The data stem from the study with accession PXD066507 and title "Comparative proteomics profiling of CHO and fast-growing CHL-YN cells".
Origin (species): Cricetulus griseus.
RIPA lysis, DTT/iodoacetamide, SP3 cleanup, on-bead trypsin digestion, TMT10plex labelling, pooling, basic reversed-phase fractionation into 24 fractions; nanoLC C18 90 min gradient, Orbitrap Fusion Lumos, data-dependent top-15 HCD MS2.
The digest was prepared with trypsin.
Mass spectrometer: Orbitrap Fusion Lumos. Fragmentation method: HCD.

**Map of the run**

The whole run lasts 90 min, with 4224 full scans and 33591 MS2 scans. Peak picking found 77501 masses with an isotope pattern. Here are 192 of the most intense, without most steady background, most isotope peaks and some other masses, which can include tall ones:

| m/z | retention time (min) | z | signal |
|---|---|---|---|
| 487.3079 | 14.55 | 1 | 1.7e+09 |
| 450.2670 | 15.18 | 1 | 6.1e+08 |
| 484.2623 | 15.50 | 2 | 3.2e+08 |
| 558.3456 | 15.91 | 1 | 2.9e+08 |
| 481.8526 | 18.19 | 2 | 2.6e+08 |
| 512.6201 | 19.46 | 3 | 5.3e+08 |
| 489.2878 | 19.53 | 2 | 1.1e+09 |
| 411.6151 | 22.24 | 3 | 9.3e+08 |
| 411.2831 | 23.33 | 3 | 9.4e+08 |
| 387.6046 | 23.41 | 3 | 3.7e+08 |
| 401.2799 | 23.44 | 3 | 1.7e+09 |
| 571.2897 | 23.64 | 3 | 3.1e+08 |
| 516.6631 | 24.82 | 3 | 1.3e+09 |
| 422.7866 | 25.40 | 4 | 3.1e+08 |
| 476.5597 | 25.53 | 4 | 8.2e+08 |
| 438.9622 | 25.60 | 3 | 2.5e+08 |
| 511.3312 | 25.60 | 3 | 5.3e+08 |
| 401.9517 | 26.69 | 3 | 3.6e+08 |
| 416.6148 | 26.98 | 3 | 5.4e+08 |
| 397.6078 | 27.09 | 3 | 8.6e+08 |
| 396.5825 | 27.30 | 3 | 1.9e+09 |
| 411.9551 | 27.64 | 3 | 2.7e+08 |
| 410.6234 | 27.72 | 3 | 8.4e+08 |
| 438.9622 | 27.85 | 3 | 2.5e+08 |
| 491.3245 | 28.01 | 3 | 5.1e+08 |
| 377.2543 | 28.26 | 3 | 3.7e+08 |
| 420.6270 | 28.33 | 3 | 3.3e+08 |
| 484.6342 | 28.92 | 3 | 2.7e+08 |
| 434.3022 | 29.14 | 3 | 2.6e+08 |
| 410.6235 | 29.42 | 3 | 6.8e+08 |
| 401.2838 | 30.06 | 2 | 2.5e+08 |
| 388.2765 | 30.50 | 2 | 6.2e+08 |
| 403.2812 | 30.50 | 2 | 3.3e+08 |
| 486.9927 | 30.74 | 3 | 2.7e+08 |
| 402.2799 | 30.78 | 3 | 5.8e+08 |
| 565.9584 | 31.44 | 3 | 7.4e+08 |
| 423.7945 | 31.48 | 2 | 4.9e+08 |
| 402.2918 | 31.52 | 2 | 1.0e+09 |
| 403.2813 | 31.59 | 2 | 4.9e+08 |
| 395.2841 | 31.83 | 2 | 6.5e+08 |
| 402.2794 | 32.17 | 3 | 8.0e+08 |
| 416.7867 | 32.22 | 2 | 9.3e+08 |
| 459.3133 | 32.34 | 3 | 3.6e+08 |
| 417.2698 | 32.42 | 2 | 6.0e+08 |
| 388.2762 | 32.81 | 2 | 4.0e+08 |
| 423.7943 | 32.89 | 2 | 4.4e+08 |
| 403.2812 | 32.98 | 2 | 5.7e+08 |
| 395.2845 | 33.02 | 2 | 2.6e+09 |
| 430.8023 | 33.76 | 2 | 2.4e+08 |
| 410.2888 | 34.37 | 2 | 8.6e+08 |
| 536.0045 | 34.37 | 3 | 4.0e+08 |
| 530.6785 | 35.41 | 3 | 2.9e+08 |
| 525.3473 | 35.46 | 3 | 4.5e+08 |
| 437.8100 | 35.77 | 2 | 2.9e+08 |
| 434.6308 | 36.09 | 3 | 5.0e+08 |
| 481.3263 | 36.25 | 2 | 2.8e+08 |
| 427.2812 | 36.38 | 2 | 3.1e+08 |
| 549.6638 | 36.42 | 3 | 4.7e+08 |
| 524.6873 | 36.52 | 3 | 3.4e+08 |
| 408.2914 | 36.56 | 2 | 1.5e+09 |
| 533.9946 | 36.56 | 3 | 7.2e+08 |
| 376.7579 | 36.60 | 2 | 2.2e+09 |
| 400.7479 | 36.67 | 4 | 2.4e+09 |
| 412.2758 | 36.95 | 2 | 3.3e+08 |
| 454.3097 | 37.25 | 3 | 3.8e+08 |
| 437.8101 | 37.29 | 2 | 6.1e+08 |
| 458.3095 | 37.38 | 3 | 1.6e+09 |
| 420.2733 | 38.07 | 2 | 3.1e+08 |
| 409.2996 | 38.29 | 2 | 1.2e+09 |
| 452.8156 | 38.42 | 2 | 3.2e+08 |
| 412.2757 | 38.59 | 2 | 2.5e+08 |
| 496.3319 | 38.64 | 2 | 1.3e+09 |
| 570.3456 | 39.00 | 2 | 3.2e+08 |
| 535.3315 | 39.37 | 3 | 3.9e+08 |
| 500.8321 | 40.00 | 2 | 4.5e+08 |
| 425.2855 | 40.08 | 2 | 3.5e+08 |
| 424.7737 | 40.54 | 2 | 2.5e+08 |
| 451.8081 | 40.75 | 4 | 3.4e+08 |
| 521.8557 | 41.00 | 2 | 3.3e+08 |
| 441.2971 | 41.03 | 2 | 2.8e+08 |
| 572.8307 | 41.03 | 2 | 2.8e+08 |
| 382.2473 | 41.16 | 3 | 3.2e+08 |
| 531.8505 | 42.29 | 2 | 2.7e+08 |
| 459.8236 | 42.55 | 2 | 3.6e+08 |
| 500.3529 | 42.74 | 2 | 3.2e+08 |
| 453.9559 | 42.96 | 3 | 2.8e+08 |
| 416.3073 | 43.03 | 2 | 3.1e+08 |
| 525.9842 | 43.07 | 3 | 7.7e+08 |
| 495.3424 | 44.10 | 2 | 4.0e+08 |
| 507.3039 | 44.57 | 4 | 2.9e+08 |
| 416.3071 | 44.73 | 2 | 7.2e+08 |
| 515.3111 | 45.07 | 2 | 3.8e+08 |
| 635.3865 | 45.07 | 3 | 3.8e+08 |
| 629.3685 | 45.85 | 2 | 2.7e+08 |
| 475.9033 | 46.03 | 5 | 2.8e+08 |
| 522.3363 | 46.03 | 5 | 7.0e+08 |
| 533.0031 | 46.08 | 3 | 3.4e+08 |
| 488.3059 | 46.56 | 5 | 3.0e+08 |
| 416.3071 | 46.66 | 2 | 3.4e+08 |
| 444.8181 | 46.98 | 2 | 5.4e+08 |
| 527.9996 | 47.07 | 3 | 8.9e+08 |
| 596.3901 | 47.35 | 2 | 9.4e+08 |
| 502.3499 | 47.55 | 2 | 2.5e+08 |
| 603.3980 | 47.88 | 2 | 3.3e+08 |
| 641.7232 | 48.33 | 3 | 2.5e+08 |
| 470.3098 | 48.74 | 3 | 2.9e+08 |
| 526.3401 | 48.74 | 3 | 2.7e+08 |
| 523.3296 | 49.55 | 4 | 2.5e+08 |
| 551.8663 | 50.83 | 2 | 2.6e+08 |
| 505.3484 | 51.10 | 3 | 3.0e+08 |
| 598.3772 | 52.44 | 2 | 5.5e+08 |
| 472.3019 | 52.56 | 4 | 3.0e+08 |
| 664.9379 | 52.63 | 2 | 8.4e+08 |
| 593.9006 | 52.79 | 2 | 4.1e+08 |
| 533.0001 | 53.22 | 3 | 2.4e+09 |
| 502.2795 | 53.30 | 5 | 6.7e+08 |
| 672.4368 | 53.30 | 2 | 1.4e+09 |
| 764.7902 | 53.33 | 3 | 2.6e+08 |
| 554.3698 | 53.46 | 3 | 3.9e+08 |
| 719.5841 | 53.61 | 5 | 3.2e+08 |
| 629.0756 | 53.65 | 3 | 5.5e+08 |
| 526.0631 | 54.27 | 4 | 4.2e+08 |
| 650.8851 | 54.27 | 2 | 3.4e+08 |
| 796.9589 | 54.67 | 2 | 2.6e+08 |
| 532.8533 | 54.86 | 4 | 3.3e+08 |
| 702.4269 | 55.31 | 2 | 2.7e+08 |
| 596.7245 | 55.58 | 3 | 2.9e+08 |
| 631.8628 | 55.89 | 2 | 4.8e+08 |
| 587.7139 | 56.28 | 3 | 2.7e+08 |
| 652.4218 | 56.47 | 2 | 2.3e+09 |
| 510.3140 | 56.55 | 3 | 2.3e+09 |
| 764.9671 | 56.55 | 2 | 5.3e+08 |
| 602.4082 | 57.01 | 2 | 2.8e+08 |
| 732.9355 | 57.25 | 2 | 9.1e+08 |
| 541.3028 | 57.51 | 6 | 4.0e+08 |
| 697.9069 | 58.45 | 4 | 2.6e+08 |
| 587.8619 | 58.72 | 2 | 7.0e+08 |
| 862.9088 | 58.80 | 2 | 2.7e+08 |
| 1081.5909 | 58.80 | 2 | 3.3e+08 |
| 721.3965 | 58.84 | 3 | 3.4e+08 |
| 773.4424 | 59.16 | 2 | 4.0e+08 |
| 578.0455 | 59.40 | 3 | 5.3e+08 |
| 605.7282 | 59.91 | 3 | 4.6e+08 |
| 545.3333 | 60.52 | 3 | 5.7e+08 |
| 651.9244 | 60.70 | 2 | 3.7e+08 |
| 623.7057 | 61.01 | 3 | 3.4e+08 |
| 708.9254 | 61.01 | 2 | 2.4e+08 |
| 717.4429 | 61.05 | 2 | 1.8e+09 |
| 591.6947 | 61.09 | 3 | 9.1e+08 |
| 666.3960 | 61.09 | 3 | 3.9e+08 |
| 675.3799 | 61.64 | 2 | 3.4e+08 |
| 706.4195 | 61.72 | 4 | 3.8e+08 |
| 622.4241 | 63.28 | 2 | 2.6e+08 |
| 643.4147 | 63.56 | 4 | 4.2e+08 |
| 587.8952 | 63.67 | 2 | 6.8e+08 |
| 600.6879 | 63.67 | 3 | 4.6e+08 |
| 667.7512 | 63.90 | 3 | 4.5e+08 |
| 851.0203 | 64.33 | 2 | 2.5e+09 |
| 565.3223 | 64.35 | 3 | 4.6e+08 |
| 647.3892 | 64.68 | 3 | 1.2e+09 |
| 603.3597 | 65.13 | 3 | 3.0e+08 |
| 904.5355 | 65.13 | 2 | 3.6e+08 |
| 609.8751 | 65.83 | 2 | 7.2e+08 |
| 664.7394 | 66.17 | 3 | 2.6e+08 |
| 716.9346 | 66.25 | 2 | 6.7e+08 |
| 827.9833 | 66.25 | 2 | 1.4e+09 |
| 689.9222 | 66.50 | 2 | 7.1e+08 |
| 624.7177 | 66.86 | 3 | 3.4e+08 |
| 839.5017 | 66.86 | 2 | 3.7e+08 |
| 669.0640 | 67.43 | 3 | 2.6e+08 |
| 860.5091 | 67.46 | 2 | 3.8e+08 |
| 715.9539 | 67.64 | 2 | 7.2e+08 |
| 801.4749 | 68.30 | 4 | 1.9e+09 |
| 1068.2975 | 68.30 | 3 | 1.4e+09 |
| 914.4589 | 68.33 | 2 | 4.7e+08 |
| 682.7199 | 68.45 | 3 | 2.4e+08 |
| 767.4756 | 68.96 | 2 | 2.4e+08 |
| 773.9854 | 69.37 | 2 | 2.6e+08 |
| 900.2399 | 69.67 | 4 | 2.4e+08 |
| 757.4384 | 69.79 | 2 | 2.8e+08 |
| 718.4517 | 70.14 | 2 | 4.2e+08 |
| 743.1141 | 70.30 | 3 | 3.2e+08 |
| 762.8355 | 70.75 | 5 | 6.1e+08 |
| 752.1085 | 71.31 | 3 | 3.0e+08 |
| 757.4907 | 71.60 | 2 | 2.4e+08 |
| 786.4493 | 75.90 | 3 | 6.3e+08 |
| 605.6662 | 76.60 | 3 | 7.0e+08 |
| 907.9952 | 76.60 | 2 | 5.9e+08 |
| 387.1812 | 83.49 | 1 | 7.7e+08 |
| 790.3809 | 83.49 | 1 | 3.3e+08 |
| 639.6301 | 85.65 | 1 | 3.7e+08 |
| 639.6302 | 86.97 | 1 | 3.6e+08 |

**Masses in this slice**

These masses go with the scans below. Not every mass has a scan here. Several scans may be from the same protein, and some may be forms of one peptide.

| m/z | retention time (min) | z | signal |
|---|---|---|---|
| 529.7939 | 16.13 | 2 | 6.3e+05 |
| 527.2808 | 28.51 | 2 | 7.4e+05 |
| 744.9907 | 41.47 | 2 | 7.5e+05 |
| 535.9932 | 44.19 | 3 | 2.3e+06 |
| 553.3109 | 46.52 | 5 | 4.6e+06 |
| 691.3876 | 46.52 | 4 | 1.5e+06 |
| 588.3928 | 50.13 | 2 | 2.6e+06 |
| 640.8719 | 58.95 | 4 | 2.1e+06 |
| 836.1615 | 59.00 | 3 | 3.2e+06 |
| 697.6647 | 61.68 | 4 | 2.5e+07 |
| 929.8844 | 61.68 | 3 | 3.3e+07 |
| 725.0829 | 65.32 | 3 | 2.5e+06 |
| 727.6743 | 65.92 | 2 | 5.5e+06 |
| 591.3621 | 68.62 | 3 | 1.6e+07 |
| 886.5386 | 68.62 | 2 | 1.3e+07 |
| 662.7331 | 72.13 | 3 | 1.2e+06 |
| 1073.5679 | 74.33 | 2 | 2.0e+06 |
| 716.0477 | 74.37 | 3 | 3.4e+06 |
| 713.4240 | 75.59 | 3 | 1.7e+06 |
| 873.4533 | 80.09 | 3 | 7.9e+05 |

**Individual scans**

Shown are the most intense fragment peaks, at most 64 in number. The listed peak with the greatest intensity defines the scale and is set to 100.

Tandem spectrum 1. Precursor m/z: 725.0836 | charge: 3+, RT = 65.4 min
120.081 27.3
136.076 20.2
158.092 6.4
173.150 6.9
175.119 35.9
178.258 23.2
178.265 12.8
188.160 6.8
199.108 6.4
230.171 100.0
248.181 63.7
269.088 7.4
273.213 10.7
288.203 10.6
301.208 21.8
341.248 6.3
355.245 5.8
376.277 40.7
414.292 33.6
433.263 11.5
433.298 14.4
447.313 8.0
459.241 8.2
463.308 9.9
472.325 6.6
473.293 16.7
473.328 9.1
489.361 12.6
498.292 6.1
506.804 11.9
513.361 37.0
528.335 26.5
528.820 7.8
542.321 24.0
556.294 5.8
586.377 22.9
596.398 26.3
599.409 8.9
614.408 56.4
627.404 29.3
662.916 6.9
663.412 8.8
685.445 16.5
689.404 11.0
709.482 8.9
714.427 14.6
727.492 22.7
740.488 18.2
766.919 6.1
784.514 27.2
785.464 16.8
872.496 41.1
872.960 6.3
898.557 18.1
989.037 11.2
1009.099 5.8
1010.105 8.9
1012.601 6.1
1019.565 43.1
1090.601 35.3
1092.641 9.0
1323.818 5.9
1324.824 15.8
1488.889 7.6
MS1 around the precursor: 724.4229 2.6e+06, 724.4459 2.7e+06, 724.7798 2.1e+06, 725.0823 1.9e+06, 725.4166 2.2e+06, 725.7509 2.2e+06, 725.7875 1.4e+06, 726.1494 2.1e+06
Match: (+229.16)-ALVTLGNNAAFSANQAIIR
Confidence: 99%
Assignments:
230.171,cleaved tag
614.408,b4
1019.565,y9
872.496,y8
513.361,b3
175.119,y1
1090.601,y10
414.292,b2
120.081,imm. F
784.514,b6
596.398,b4-H2O
727.492,b5
301.208,b1
898.557,b7
785.464,y7
714.427,y6
273.213,a1
288.203,y2
709.482,b5-H2O
472.325,y4
158.092,y1-NH3
1012.601,b8

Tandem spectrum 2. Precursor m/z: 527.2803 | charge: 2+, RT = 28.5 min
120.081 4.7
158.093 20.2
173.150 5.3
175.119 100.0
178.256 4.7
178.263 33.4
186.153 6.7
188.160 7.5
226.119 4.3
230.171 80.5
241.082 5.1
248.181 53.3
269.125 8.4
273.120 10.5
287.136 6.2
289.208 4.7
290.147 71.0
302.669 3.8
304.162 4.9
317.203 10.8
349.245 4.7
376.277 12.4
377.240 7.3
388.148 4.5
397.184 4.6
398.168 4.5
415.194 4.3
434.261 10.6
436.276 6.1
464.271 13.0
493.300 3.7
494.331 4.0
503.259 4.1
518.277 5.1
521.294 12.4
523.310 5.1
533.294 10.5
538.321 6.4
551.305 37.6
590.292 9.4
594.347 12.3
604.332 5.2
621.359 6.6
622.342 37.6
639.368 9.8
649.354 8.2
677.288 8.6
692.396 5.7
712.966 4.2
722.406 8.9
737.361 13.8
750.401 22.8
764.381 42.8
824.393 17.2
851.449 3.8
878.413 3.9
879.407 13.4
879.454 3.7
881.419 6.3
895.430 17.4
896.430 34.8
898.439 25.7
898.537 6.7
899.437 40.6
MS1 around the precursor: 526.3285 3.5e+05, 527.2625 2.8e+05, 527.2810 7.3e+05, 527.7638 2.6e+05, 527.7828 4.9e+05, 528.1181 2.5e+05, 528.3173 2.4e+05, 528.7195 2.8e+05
Match: (+229.16)-SFSAQER
Confidence: 99%
Assignments:
175.119,y1
230.171,cleaved tag
551.305,b3
622.342,b4
750.401,b5
158.093,y1-NH3
737.361,y6
464.271,b2
594.347,a4
317.203,b1
533.294,b3-H2O
590.292,y5
722.406,a5
287.136,y2-NH3
436.276,a2
604.332,b4-H2O
523.310,a3
518.277,prec-H2O 2+
304.162,y2
289.208,a1
120.081,imm. F
415.194,y3-NH3
503.259,y4
Probably mixed in: (+229.16)-FGSQDDR, 2+, precursor 527.26. Ions: y2 290.147, b2 434.261, b3 521.294, b4 649.354, y6 677.288, b5 764.381, b6 879.407

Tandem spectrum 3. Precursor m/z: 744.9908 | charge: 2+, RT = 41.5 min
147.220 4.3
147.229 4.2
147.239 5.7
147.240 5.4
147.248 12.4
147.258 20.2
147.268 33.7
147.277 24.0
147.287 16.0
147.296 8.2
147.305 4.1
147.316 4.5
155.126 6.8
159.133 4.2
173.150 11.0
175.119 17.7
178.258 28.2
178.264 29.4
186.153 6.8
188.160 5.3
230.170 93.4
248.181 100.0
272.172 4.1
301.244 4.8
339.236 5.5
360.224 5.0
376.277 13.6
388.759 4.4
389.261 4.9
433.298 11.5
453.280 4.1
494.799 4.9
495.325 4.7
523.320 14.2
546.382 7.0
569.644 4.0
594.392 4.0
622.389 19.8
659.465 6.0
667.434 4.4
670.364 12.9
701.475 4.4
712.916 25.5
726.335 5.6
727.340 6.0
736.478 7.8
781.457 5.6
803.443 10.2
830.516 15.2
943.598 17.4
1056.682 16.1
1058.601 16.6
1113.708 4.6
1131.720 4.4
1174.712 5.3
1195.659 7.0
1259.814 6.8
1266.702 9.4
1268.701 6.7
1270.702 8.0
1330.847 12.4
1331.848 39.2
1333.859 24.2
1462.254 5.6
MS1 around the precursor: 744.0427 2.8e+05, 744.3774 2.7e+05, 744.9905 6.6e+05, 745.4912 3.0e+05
Match: (+229.16)-NK(+229.16)ELIGK(+229.16)
Confidence: 90%
Assignments:
230.170,cleaved tag
943.598,b4
1056.682,b5
830.516,b3
376.277,y1
433.298,y2
736.478,prec-NH3 2+
546.382,y3
659.465,y4
1113.708,b6
701.475,b2

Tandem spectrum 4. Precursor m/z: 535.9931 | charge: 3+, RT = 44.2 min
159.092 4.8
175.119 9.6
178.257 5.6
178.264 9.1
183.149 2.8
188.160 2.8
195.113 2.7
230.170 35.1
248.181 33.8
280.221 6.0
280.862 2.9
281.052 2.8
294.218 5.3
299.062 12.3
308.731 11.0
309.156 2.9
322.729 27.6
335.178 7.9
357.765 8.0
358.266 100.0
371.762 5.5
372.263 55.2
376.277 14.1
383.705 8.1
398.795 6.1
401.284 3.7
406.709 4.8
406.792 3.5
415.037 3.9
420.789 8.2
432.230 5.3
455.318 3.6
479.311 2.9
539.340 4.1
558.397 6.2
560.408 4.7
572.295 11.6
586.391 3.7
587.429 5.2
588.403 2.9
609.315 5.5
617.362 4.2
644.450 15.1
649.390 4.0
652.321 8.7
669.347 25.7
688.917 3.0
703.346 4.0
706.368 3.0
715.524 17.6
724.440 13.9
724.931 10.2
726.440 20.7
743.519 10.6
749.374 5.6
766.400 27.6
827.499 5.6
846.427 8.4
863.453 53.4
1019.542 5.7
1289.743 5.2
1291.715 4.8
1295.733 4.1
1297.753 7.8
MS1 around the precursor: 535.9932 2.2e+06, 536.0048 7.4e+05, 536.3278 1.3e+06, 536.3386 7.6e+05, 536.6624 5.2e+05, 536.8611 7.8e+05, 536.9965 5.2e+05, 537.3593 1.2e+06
Match: (+229.16)-K(+229.16)GVPPPPNWR
Confidence: 99%
Assignments:
372.263,b3 2+
863.453,y7
230.170,cleaved tag
766.400,y6
322.729,b2 2+
669.347,y5
715.524,a3
644.450,b2
572.295,y4
743.519,b3
175.119,y1
652.321,y5-NH3
846.427,y7-NH3
420.789,b4 2+
383.705,y6 2+
335.178,y5 2+
1019.542,y9
749.374,y6-NH3
294.218,b1 2+
432.230,y7 2+
587.429,b1
159.092,imm. W
309.156,int. PPN
195.113,int. PP

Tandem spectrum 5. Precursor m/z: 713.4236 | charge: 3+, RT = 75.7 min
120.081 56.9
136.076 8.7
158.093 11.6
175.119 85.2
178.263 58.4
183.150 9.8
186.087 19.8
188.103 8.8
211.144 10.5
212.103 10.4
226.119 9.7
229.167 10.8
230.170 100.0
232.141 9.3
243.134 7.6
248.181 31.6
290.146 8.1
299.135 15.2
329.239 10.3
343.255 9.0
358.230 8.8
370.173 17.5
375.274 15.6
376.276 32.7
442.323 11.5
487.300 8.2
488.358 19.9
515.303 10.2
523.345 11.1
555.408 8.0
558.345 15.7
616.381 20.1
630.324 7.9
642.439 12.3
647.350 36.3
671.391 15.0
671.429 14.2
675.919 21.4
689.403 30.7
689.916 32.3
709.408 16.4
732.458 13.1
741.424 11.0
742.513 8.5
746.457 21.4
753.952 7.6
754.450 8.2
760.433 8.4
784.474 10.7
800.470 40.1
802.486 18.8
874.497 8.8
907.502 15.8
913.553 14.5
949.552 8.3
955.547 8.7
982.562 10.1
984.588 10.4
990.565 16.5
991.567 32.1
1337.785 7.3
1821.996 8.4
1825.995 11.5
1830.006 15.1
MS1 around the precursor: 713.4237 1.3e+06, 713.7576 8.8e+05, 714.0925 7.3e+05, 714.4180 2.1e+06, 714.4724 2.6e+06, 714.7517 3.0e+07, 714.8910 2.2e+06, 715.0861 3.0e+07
Match: (+42.01)-AGQAFK(+229.16)K(+229.16)FLPLFDR
Confidence: 99%
Assignments:
230.170,cleaved tag
175.119,y1
120.081,imm. F
647.350,y5
689.916,b8 2+
746.457,b9 2+
616.381,b7 2+
370.173,b4
907.502,y7
299.135,b3
158.093,y1-NH3
984.588,y12 2+
874.497,b6
760.433,y6
290.146,y2
630.324,y5-NH3

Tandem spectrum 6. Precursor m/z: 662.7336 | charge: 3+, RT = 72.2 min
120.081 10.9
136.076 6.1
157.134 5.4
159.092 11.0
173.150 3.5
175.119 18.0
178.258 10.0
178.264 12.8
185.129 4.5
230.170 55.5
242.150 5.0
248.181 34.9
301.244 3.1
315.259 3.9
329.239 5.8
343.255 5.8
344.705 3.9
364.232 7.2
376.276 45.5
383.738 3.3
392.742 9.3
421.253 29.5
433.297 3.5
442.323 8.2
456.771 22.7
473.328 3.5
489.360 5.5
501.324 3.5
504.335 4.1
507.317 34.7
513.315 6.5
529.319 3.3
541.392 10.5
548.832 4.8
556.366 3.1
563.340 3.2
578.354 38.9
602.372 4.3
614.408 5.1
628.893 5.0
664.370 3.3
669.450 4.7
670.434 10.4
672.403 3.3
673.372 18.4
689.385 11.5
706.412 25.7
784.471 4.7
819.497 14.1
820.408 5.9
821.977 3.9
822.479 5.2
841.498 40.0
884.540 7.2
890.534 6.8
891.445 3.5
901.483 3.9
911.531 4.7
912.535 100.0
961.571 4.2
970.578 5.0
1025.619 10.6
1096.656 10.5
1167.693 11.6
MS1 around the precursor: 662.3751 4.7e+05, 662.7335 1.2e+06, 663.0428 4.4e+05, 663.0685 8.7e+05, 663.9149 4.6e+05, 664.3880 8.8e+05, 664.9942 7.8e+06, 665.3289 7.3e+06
Match: (+229.16)-VIVEGGGALAALQAMK(+229.16)
Confidence: 99%
Assignments:
912.535,b8
230.170,cleaved tag
376.276,y1
841.498,b7
578.354,y3
507.317,y2
706.412,y4
819.497,y5
1167.693,b11
689.385,y4-NH3
1025.619,b9
541.392,b3
1096.656,b10
670.434,b4
442.323,b2
884.540,a8
890.534,y6
329.239,b1
157.134,int. AL-CO
242.150,int. LQ
784.471,b6
185.129,int. AL
961.571,y7
529.319,y8-NH3 2+
301.244,a1

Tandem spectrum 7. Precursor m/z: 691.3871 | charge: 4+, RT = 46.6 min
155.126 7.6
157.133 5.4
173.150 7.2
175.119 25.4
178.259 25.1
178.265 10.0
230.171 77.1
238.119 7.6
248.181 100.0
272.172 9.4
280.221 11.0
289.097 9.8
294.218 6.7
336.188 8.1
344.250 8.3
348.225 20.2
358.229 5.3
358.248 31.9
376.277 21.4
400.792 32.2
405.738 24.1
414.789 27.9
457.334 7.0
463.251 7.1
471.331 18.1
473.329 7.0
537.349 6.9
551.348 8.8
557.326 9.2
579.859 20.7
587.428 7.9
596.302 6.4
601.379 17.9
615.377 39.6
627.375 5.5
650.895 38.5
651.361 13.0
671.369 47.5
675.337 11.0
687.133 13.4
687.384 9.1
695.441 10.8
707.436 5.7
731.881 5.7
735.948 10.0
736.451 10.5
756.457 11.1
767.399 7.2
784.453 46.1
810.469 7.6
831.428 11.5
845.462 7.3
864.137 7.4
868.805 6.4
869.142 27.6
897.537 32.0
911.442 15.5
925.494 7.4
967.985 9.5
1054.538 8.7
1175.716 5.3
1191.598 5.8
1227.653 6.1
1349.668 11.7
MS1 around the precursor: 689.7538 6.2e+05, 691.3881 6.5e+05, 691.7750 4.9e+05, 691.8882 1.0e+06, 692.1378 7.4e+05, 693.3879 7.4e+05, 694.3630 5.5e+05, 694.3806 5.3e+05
Match: (+229.16)-K(+229.16)QLLC(+57.02)GAAIGTHEDDK(+229.16)YR
Confidence: 99%
Assignments:
230.171,cleaved tag
615.377,b7 2+
650.895,b8 2+
358.248,b2 2+
414.789,b3 2+
175.119,y1
405.738,y4 2+
579.859,b6 2+
348.225,y3 2+
471.331,b4 2+
911.442,y14 2+
687.133,prec-NH3 4+
1349.668,y9
831.428,y13 2+
675.337,y9 2+
695.441,y3
736.451,b10 2+ isotope
735.948,b10 2+
289.097,int. C(+57.02)GA
967.985,y15 2+
687.384,prec-NH3 4+ isotope
551.348,b5 2+
1054.538,y6
587.428,b1
810.469,y4
925.494,y5
767.399,y11 2+
463.251,y5 2+
294.218,b1 2+
596.302,y7 2+
1191.598,y7
707.436,b9 2+
731.881,y10 2+

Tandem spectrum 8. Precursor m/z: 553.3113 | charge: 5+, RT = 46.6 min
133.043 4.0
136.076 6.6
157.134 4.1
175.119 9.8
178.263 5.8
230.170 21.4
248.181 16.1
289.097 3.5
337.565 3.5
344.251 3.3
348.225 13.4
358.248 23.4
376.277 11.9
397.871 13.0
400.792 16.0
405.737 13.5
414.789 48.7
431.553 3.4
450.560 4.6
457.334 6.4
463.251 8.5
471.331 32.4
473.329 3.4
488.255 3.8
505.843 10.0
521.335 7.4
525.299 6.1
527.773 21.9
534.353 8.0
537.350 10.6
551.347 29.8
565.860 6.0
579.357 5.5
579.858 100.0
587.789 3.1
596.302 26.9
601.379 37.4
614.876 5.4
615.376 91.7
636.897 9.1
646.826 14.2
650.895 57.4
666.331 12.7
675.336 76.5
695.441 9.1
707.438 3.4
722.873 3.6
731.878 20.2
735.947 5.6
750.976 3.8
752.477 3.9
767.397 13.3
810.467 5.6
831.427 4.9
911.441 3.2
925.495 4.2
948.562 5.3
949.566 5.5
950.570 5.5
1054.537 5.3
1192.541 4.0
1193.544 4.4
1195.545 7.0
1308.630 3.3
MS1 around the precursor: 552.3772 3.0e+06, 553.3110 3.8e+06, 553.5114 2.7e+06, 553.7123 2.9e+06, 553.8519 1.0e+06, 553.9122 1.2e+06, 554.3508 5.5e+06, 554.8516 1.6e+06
The same neutral mass as scan 7, in a different charge state and at about the same time. Shared peaks include scan 7's y5 2+, y6, y7 2+, y9 2+, y10 2+, y11 2+, y13 2+ and y14 2+.
Match: (+229.16)-K(+229.16)QLLC(+57.02)GAAIGTHEDDK(+229.16)YR
Confidence: 99%
Assignments:
579.858,b6 2+
615.376,b7 2+
675.336,y9 2+
650.895,b8 2+
414.789,b3 2+
471.331,b4 2+
551.347,b5 2+
596.302,y7 2+
358.248,b2 2+
527.773,y6 2+
230.170,cleaved tag
731.878,y10 2+
646.826,y8 2+
405.737,y4 2+
348.225,y3 2+
767.397,y11 2+
397.871,y7 3+
666.331,y9-H2O 2+
175.119,y1
695.441,y3
463.251,y5 2+
136.076,imm. Y
735.947,b10 2+
810.467,y4
1054.537,y6
831.427,y13 2+
450.560,y9 3+
925.495,y5
133.043,imm. C(cam)
488.255,y10 3+
722.873,y10-H2O 2+
289.097,int. C(+57.02)GA
431.553,y8 3+
707.438,b9 2+
911.441,y14 2+
587.789,y7-NH3 2+

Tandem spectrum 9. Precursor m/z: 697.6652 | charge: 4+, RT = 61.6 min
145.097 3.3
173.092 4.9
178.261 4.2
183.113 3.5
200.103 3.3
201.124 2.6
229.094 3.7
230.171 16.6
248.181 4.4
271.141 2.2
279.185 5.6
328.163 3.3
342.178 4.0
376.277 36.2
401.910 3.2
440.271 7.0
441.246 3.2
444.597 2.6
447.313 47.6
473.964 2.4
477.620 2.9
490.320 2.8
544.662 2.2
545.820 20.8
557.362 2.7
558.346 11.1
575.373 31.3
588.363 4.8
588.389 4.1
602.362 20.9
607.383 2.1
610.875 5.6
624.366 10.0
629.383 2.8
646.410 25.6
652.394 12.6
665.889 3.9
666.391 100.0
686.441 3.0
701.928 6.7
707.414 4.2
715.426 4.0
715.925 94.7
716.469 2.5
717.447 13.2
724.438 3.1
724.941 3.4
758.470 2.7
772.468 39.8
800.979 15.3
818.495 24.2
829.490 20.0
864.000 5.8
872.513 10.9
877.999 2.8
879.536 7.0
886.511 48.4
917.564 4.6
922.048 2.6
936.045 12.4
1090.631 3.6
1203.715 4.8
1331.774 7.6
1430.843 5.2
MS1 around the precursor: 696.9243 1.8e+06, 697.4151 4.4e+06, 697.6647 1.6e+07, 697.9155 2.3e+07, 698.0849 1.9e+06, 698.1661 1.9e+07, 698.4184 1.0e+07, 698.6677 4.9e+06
Match: (+229.16)-EK(+229.16)YPNLQVIGGNVVTAAQAK(+229.16)
Confidence: 99%
Assignments:
666.391,b7 2+
715.925,b8 2+
886.511,b12 2+
447.313,y2
772.468,b9 2+
376.277,y1
575.373,y3
646.410,y4
818.495,y6
602.362,b6 2+
545.820,b5 2+
829.490,b11 2+
230.171,cleaved tag
800.979,b10 2+
717.447,y5
936.045,b13 2+
558.346,y3-NH3
1331.774,b7
440.271,b3 2+
879.536,b3
1430.843,b8
173.092,int. TA
1203.715,b6
917.564,y7
707.414,b8-NH3 2+
342.178,int. IGGN
229.094,int. GGN
1090.631,b5
183.113,int. VT-H2O
328.163,int. GGNV
200.103,int. AQ
145.097,int. TA-CO
629.383,y4-NH3
877.999,b12-NH3 2+
557.362,y3-H2O
201.124,int. VT
716.469,b2
271.141,int. GNV

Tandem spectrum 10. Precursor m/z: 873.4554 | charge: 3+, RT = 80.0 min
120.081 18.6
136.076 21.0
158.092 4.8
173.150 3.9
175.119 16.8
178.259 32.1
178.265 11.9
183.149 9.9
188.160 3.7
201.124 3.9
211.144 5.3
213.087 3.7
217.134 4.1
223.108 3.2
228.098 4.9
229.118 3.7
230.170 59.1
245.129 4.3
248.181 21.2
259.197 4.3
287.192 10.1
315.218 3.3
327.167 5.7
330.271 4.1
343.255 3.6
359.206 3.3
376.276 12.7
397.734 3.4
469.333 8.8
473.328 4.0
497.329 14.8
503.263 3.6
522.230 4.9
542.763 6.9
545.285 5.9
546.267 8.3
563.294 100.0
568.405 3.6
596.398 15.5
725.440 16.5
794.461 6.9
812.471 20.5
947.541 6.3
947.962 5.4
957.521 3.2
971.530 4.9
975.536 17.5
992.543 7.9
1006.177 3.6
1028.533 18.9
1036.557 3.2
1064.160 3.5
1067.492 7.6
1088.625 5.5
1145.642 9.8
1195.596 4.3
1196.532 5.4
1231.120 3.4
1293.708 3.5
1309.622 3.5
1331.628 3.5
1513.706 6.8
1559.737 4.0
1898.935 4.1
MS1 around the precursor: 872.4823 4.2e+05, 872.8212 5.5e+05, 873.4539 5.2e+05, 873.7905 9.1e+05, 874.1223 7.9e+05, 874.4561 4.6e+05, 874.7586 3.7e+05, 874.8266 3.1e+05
Match: (+229.16)-GPIVESYIGFIESYRDPFGSR
Confidence: 99%
Assignments:
563.294,y5
230.170,cleaved tag
136.076,imm. Y
812.471,b6
1028.533,b16 2+
120.081,imm. F
975.536,b7
175.119,y1
725.440,b5
596.398,b4
497.329,b3
287.192,b1
183.149,int. PI-CO
1145.642,b9
469.333,a3
546.267,y5-NH3
1067.492,y9-NH3
542.763,y9 2+
794.461,b6-H2O
1513.706,y13-NH3
947.541,a7
545.285,y5-H2O
1088.625,b8
1196.532,y10-NH3
211.144,int. PI
522.230,int. SYRD
158.092,y1-NH3
259.197,a1
245.129,int. PF
217.134,int. PF-CO
201.124,int. VE-CO
213.087,int. DP
229.118,int. VE
568.405,a4
1309.622,y11-NH3
957.521,b7-H2O

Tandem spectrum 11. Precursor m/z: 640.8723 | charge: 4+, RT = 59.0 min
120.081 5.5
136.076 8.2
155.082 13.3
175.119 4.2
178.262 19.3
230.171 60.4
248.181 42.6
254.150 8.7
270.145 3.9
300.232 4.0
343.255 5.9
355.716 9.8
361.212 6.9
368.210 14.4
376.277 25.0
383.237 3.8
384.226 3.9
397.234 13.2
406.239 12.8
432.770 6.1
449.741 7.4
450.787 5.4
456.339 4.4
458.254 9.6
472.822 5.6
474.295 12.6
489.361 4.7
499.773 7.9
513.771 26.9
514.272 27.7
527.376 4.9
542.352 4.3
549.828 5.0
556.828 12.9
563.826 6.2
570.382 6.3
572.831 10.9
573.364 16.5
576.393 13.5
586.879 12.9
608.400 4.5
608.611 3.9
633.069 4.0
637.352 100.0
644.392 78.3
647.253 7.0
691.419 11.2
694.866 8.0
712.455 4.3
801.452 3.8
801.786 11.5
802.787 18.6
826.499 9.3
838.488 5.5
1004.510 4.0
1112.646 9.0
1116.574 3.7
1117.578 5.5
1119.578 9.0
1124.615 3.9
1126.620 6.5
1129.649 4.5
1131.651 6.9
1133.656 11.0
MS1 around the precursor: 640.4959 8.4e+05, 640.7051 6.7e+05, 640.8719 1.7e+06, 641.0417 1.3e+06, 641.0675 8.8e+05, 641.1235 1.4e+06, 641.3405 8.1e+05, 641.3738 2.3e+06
Match: (+229.16)-MILK(+229.16)IDDIRK(+229.16)PGESEE
Confidence: 90%
Assignments:
637.352,y9 2+
644.392,b7 2+
230.171,cleaved tag
586.879,b6 2+
474.295,b2
694.866,y10 2+
647.253,y6
361.212,b1
472.822,b4 2+
1004.510,y7

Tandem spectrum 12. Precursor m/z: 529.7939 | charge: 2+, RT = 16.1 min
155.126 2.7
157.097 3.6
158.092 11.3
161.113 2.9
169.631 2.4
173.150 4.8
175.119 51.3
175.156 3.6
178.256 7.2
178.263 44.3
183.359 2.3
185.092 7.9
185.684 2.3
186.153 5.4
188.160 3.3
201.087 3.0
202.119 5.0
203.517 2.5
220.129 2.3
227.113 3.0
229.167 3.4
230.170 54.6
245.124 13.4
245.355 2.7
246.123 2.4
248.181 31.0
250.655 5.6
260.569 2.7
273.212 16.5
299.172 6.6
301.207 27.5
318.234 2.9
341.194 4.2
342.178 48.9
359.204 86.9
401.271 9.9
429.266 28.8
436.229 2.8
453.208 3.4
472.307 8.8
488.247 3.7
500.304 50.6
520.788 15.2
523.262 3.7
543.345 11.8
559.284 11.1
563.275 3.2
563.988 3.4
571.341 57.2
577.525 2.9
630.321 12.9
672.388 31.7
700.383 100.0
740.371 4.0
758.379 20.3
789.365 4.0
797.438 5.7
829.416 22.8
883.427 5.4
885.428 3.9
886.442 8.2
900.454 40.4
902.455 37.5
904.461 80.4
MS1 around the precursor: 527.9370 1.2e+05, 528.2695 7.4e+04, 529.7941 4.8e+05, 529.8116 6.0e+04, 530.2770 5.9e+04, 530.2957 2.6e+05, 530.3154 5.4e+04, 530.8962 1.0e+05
Match: (+229.16)-AQAAEPSR
Confidence: 99%
Assignments:
700.383,b5
359.204,y3
571.341,b4
230.170,cleaved tag
175.119,y1
500.304,b3
342.178,y3-NH3
672.388,a5
429.266,b2
301.207,b1
758.379,y7
273.212,a1
520.788,prec-H2O 2+
245.124,y2-NH3
630.321,y6
543.345,a4
158.092,y1-NH3
559.284,y5
401.271,a2
472.307,a3
185.092,int. PS
797.438,b6
341.194,y3-H2O
740.371,y7-H2O
488.247,y4
157.097,int. PS-CO
201.087,int. AE

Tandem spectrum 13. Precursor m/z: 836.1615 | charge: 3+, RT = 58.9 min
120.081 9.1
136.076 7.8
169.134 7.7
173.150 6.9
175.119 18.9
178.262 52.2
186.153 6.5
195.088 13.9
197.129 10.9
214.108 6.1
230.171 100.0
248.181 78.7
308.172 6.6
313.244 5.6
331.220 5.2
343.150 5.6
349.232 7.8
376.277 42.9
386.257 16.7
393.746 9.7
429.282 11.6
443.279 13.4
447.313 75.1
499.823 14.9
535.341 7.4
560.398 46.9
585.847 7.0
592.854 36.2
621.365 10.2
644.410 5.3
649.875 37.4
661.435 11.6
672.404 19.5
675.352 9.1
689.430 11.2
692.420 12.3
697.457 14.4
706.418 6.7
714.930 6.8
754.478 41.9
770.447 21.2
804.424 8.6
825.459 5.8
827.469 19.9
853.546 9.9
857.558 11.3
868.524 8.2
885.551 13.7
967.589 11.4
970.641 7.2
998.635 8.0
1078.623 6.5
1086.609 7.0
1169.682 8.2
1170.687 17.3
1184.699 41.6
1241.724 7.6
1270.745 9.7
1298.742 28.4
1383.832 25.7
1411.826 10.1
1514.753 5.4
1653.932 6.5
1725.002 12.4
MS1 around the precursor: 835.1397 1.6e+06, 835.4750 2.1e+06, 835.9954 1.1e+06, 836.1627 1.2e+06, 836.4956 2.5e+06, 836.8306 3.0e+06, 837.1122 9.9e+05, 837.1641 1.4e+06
Match: (+229.16)-RFGVPVIADGGIQNVGHIAK(+229.16)
Confidence: 99%
Assignments:
230.171,cleaved tag
447.313,y2
560.398,y3
376.277,y1
754.478,y5
1184.699,b9
649.875,b11 2+
592.854,b9 2+
1298.742,b11
1383.832,a12
770.447,b13 2+
827.469,b14 2+
672.404,b4-NH3
499.823,b7 2+
697.457,y4
195.088,int. GH
885.551,b6
443.279,b6 2+
661.435,a4
967.589,y7
857.558,a6
689.430,b4
197.129,int. VP
621.365,b10 2+
1411.826,b12
853.546,y6
1270.745,a11
393.746,b5 2+
120.081,imm. F
868.524,b6-NH3
998.635,b7
349.232,y4 2+
169.134,int. VP-CO
1241.724,b10
535.341,b8 2+
970.641,a7
706.418,b12 2+
308.172,int. GHI
1653.932,b14
1078.623,y8-NH3

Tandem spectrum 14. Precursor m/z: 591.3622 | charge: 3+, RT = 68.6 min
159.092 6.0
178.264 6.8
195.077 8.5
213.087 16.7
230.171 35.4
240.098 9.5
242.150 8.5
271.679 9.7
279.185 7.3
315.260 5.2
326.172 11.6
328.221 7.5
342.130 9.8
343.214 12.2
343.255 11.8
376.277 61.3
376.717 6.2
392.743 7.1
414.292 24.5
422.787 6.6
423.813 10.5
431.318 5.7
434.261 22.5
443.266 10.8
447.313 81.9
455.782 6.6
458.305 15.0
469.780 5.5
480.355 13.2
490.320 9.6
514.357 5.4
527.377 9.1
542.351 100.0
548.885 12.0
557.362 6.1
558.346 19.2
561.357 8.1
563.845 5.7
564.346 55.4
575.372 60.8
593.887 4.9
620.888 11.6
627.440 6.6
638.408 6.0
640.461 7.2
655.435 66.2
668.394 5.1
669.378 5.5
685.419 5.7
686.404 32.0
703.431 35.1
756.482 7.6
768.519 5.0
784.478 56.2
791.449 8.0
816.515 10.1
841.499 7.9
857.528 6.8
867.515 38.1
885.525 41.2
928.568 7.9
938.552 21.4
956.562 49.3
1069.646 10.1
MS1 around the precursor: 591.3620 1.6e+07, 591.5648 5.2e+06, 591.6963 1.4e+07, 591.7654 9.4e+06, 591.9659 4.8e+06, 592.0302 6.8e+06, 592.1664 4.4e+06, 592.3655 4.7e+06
Match: (+229.16)-LAQLETALQQAK(+229.16)
Confidence: 99%
Assignments:
542.351,b3
447.313,y2
655.435,b4
376.277,y1
575.372,y3
784.478,b5
956.562,b7
885.525,b6
867.515,b6-H2O
230.171,cleaved tag
703.431,y4
686.404,y4-NH3
414.292,b2
938.552,b7-H2O
558.346,y3-NH3
343.255,b1
1069.646,b8
816.515,y5
242.150,int. QL
928.568,a7
756.482,a5
857.528,a6
627.440,a4
557.362,y3-H2O
638.408,b4-NH3
685.419,y4-H2O
514.357,a3
315.260,a1

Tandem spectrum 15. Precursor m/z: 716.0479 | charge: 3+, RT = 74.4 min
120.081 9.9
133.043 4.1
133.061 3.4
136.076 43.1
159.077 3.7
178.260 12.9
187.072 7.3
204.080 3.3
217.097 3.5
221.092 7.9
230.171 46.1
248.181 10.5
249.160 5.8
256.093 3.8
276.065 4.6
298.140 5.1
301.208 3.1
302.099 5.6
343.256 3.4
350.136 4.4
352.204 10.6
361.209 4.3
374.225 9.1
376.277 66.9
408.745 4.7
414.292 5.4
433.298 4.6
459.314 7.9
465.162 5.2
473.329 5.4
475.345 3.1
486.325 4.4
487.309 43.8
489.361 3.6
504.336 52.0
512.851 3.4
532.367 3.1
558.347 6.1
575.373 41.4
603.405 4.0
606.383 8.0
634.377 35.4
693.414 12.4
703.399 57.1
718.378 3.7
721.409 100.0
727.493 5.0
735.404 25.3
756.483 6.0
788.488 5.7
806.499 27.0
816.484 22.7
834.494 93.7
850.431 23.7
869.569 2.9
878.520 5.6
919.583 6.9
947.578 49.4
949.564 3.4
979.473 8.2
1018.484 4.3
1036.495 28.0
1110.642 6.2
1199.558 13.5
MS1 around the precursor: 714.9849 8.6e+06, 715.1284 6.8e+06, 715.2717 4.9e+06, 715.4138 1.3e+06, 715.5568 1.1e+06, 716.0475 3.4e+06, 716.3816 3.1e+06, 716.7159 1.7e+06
Match: (+229.16)-GSLFSLLYGEDC(+57.02)AQK(+229.16)
Confidence: 99%
Assignments:
721.409,b5
834.494,b6
376.277,y1
703.399,b5-H2O
504.336,y2
947.578,b7
230.171,cleaved tag
487.309,b3
136.076,imm. Y
575.373,y3
634.377,b4
1036.495,y7
806.499,a6
735.404,y4
850.431,y5
816.484,b6-H2O
1199.558,y8
693.414,a5
120.081,imm. F
374.225,b2
979.473,y6
606.383,a4
221.092,int. YG
459.314,a3
187.072,int. GE
919.583,a7
1110.642,b8
558.347,y3-NH3
302.099,int. GED
465.162,int. YGED
276.065,int. DC(+57.02)
486.325,y2-H2O
350.136,int. YGE
1018.484,y7-H2O
133.043,imm. C(cam)
159.077,int. GE-CO
718.378,y4-NH3

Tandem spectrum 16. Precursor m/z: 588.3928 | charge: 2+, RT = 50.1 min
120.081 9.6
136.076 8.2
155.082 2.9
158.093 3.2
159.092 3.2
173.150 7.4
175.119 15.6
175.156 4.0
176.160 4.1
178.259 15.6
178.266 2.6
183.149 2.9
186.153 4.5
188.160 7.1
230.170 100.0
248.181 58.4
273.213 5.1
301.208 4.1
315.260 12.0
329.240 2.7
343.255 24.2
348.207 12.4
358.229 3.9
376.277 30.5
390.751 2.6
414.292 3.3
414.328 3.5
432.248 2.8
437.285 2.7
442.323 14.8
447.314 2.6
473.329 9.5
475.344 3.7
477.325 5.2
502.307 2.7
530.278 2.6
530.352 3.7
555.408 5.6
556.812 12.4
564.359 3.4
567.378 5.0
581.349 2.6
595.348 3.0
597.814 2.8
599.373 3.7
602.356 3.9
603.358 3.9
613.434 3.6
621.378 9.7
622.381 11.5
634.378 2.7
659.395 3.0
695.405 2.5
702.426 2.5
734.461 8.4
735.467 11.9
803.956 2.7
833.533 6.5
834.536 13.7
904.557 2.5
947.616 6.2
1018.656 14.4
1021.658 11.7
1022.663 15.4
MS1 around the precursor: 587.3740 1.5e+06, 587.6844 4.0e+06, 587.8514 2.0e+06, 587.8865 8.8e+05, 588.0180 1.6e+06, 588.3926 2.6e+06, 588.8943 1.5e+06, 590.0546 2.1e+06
Match: (+229.16)-LVIGSTK(+229.16)
Confidence: 99%
Assignments:
230.170,cleaved tag
376.277,y1
343.255,b1
442.323,b2
315.260,a1
621.378,y4
734.461,y5
833.533,y6
555.408,b3
477.325,y2
414.328,a2
564.359,y3

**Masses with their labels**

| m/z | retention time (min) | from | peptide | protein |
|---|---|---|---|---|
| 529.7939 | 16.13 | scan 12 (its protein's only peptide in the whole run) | (+229.16)-AQAAEPSR | TAF6-like RNA polymerase II p300/CBP-associated factor-associated factor 65 kDa subunit 6L (A0A061I9P3) (rests on one peptide) |
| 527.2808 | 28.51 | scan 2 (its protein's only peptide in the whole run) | (+229.16)-SFSAQER | Stard3 (rests on one peptide) |
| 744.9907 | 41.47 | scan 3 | (+229.16)-NK(+229.16)ELIGK(+229.16) | Ctnnd1 |
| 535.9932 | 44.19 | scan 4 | (+229.16)-K(+229.16)GVPPPPNWR | Ctnnd1 |
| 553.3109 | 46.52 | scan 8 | (+229.16)-K(+229.16)QLLC(+57.02)GAAIGTHEDDK(+229.16)YR | IMPDH2 |
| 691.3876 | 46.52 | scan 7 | (+229.16)-K(+229.16)QLLC(+57.02)GAAIGTHEDDK(+229.16)YR | IMPDH2 |
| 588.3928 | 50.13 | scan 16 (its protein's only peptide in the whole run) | (+229.16)-LVIGSTK(+229.16) | Periodic tryptophan protein 1 homolog (A0A061IIE8) (rests on one peptide) |
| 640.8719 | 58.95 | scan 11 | (+229.16)-MILK(+229.16)IDDIRK(+229.16)PGESEE | Cct5 |
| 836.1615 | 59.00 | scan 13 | (+229.16)-RFGVPVIADGGIQNVGHIAK(+229.16) | IMPDH2 |
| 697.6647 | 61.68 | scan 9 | (+229.16)-EK(+229.16)YPNLQVIGGNVVTAAQAK(+229.16) | IMPDH2 |
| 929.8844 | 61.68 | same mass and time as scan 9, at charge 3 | (+229.16)-EK(+229.16)YPNLQVIGGNVVTAAQAK(+229.16) | IMPDH2 |
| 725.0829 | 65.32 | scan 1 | (+229.16)-ALVTLGNNAAFSANQAIIR | Armc10 |
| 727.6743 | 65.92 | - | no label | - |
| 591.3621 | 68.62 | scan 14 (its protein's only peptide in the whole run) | (+229.16)-LAQLETALQQAK(+229.16) | Krt8 (or a close relative) (rests on one peptide) |
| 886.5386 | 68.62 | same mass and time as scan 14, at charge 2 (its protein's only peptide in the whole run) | (+229.16)-LAQLETALQQAK(+229.16) | Krt8 (or a close relative) (rests on one peptide) |
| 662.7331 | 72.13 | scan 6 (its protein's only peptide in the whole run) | (+229.16)-VIVEGGGALAALQAMK(+229.16) | Armc6 (rests on one peptide) |
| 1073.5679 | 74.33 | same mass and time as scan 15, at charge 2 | (+229.16)-GSLFSLLYGEDC(+57.02)AQK(+229.16) | Armc10 |
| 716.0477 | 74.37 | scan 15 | (+229.16)-GSLFSLLYGEDC(+57.02)AQK(+229.16) | Armc10 |
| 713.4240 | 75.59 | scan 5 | (+42.01)-AGQAFK(+229.16)K(+229.16)FLPLFDR | 10 kDa heat shock protein, mitochondrial (A0A061ID29) |
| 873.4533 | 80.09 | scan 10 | (+229.16)-GPIVESYIGFIESYRDPFGSR | Dipeptidyl peptidase 3 (A0A061IAX6) |

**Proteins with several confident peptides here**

- Scans 1 and 15: 2 peptides of Armadillo repeat containing 10 (Armc10, A0A8C2MY30). These scans cover residues 80-98 and 269-283 of its 306 residues.
- Scans 3 and 4: 2 peptides of Catenin delta 1 (Ctnnd1, A0A8C2LRW3). These scans cover residues 355-364 and 743-749 of its 967 residues.
- Scans 7, 8, 9 and 13: 3 peptides of Inosine-5'-monophosphate dehydrogenase 2 (IMPDH2, P12269). These scans cover residues 242-259, 292-311 and 356-375 of its 514 residues.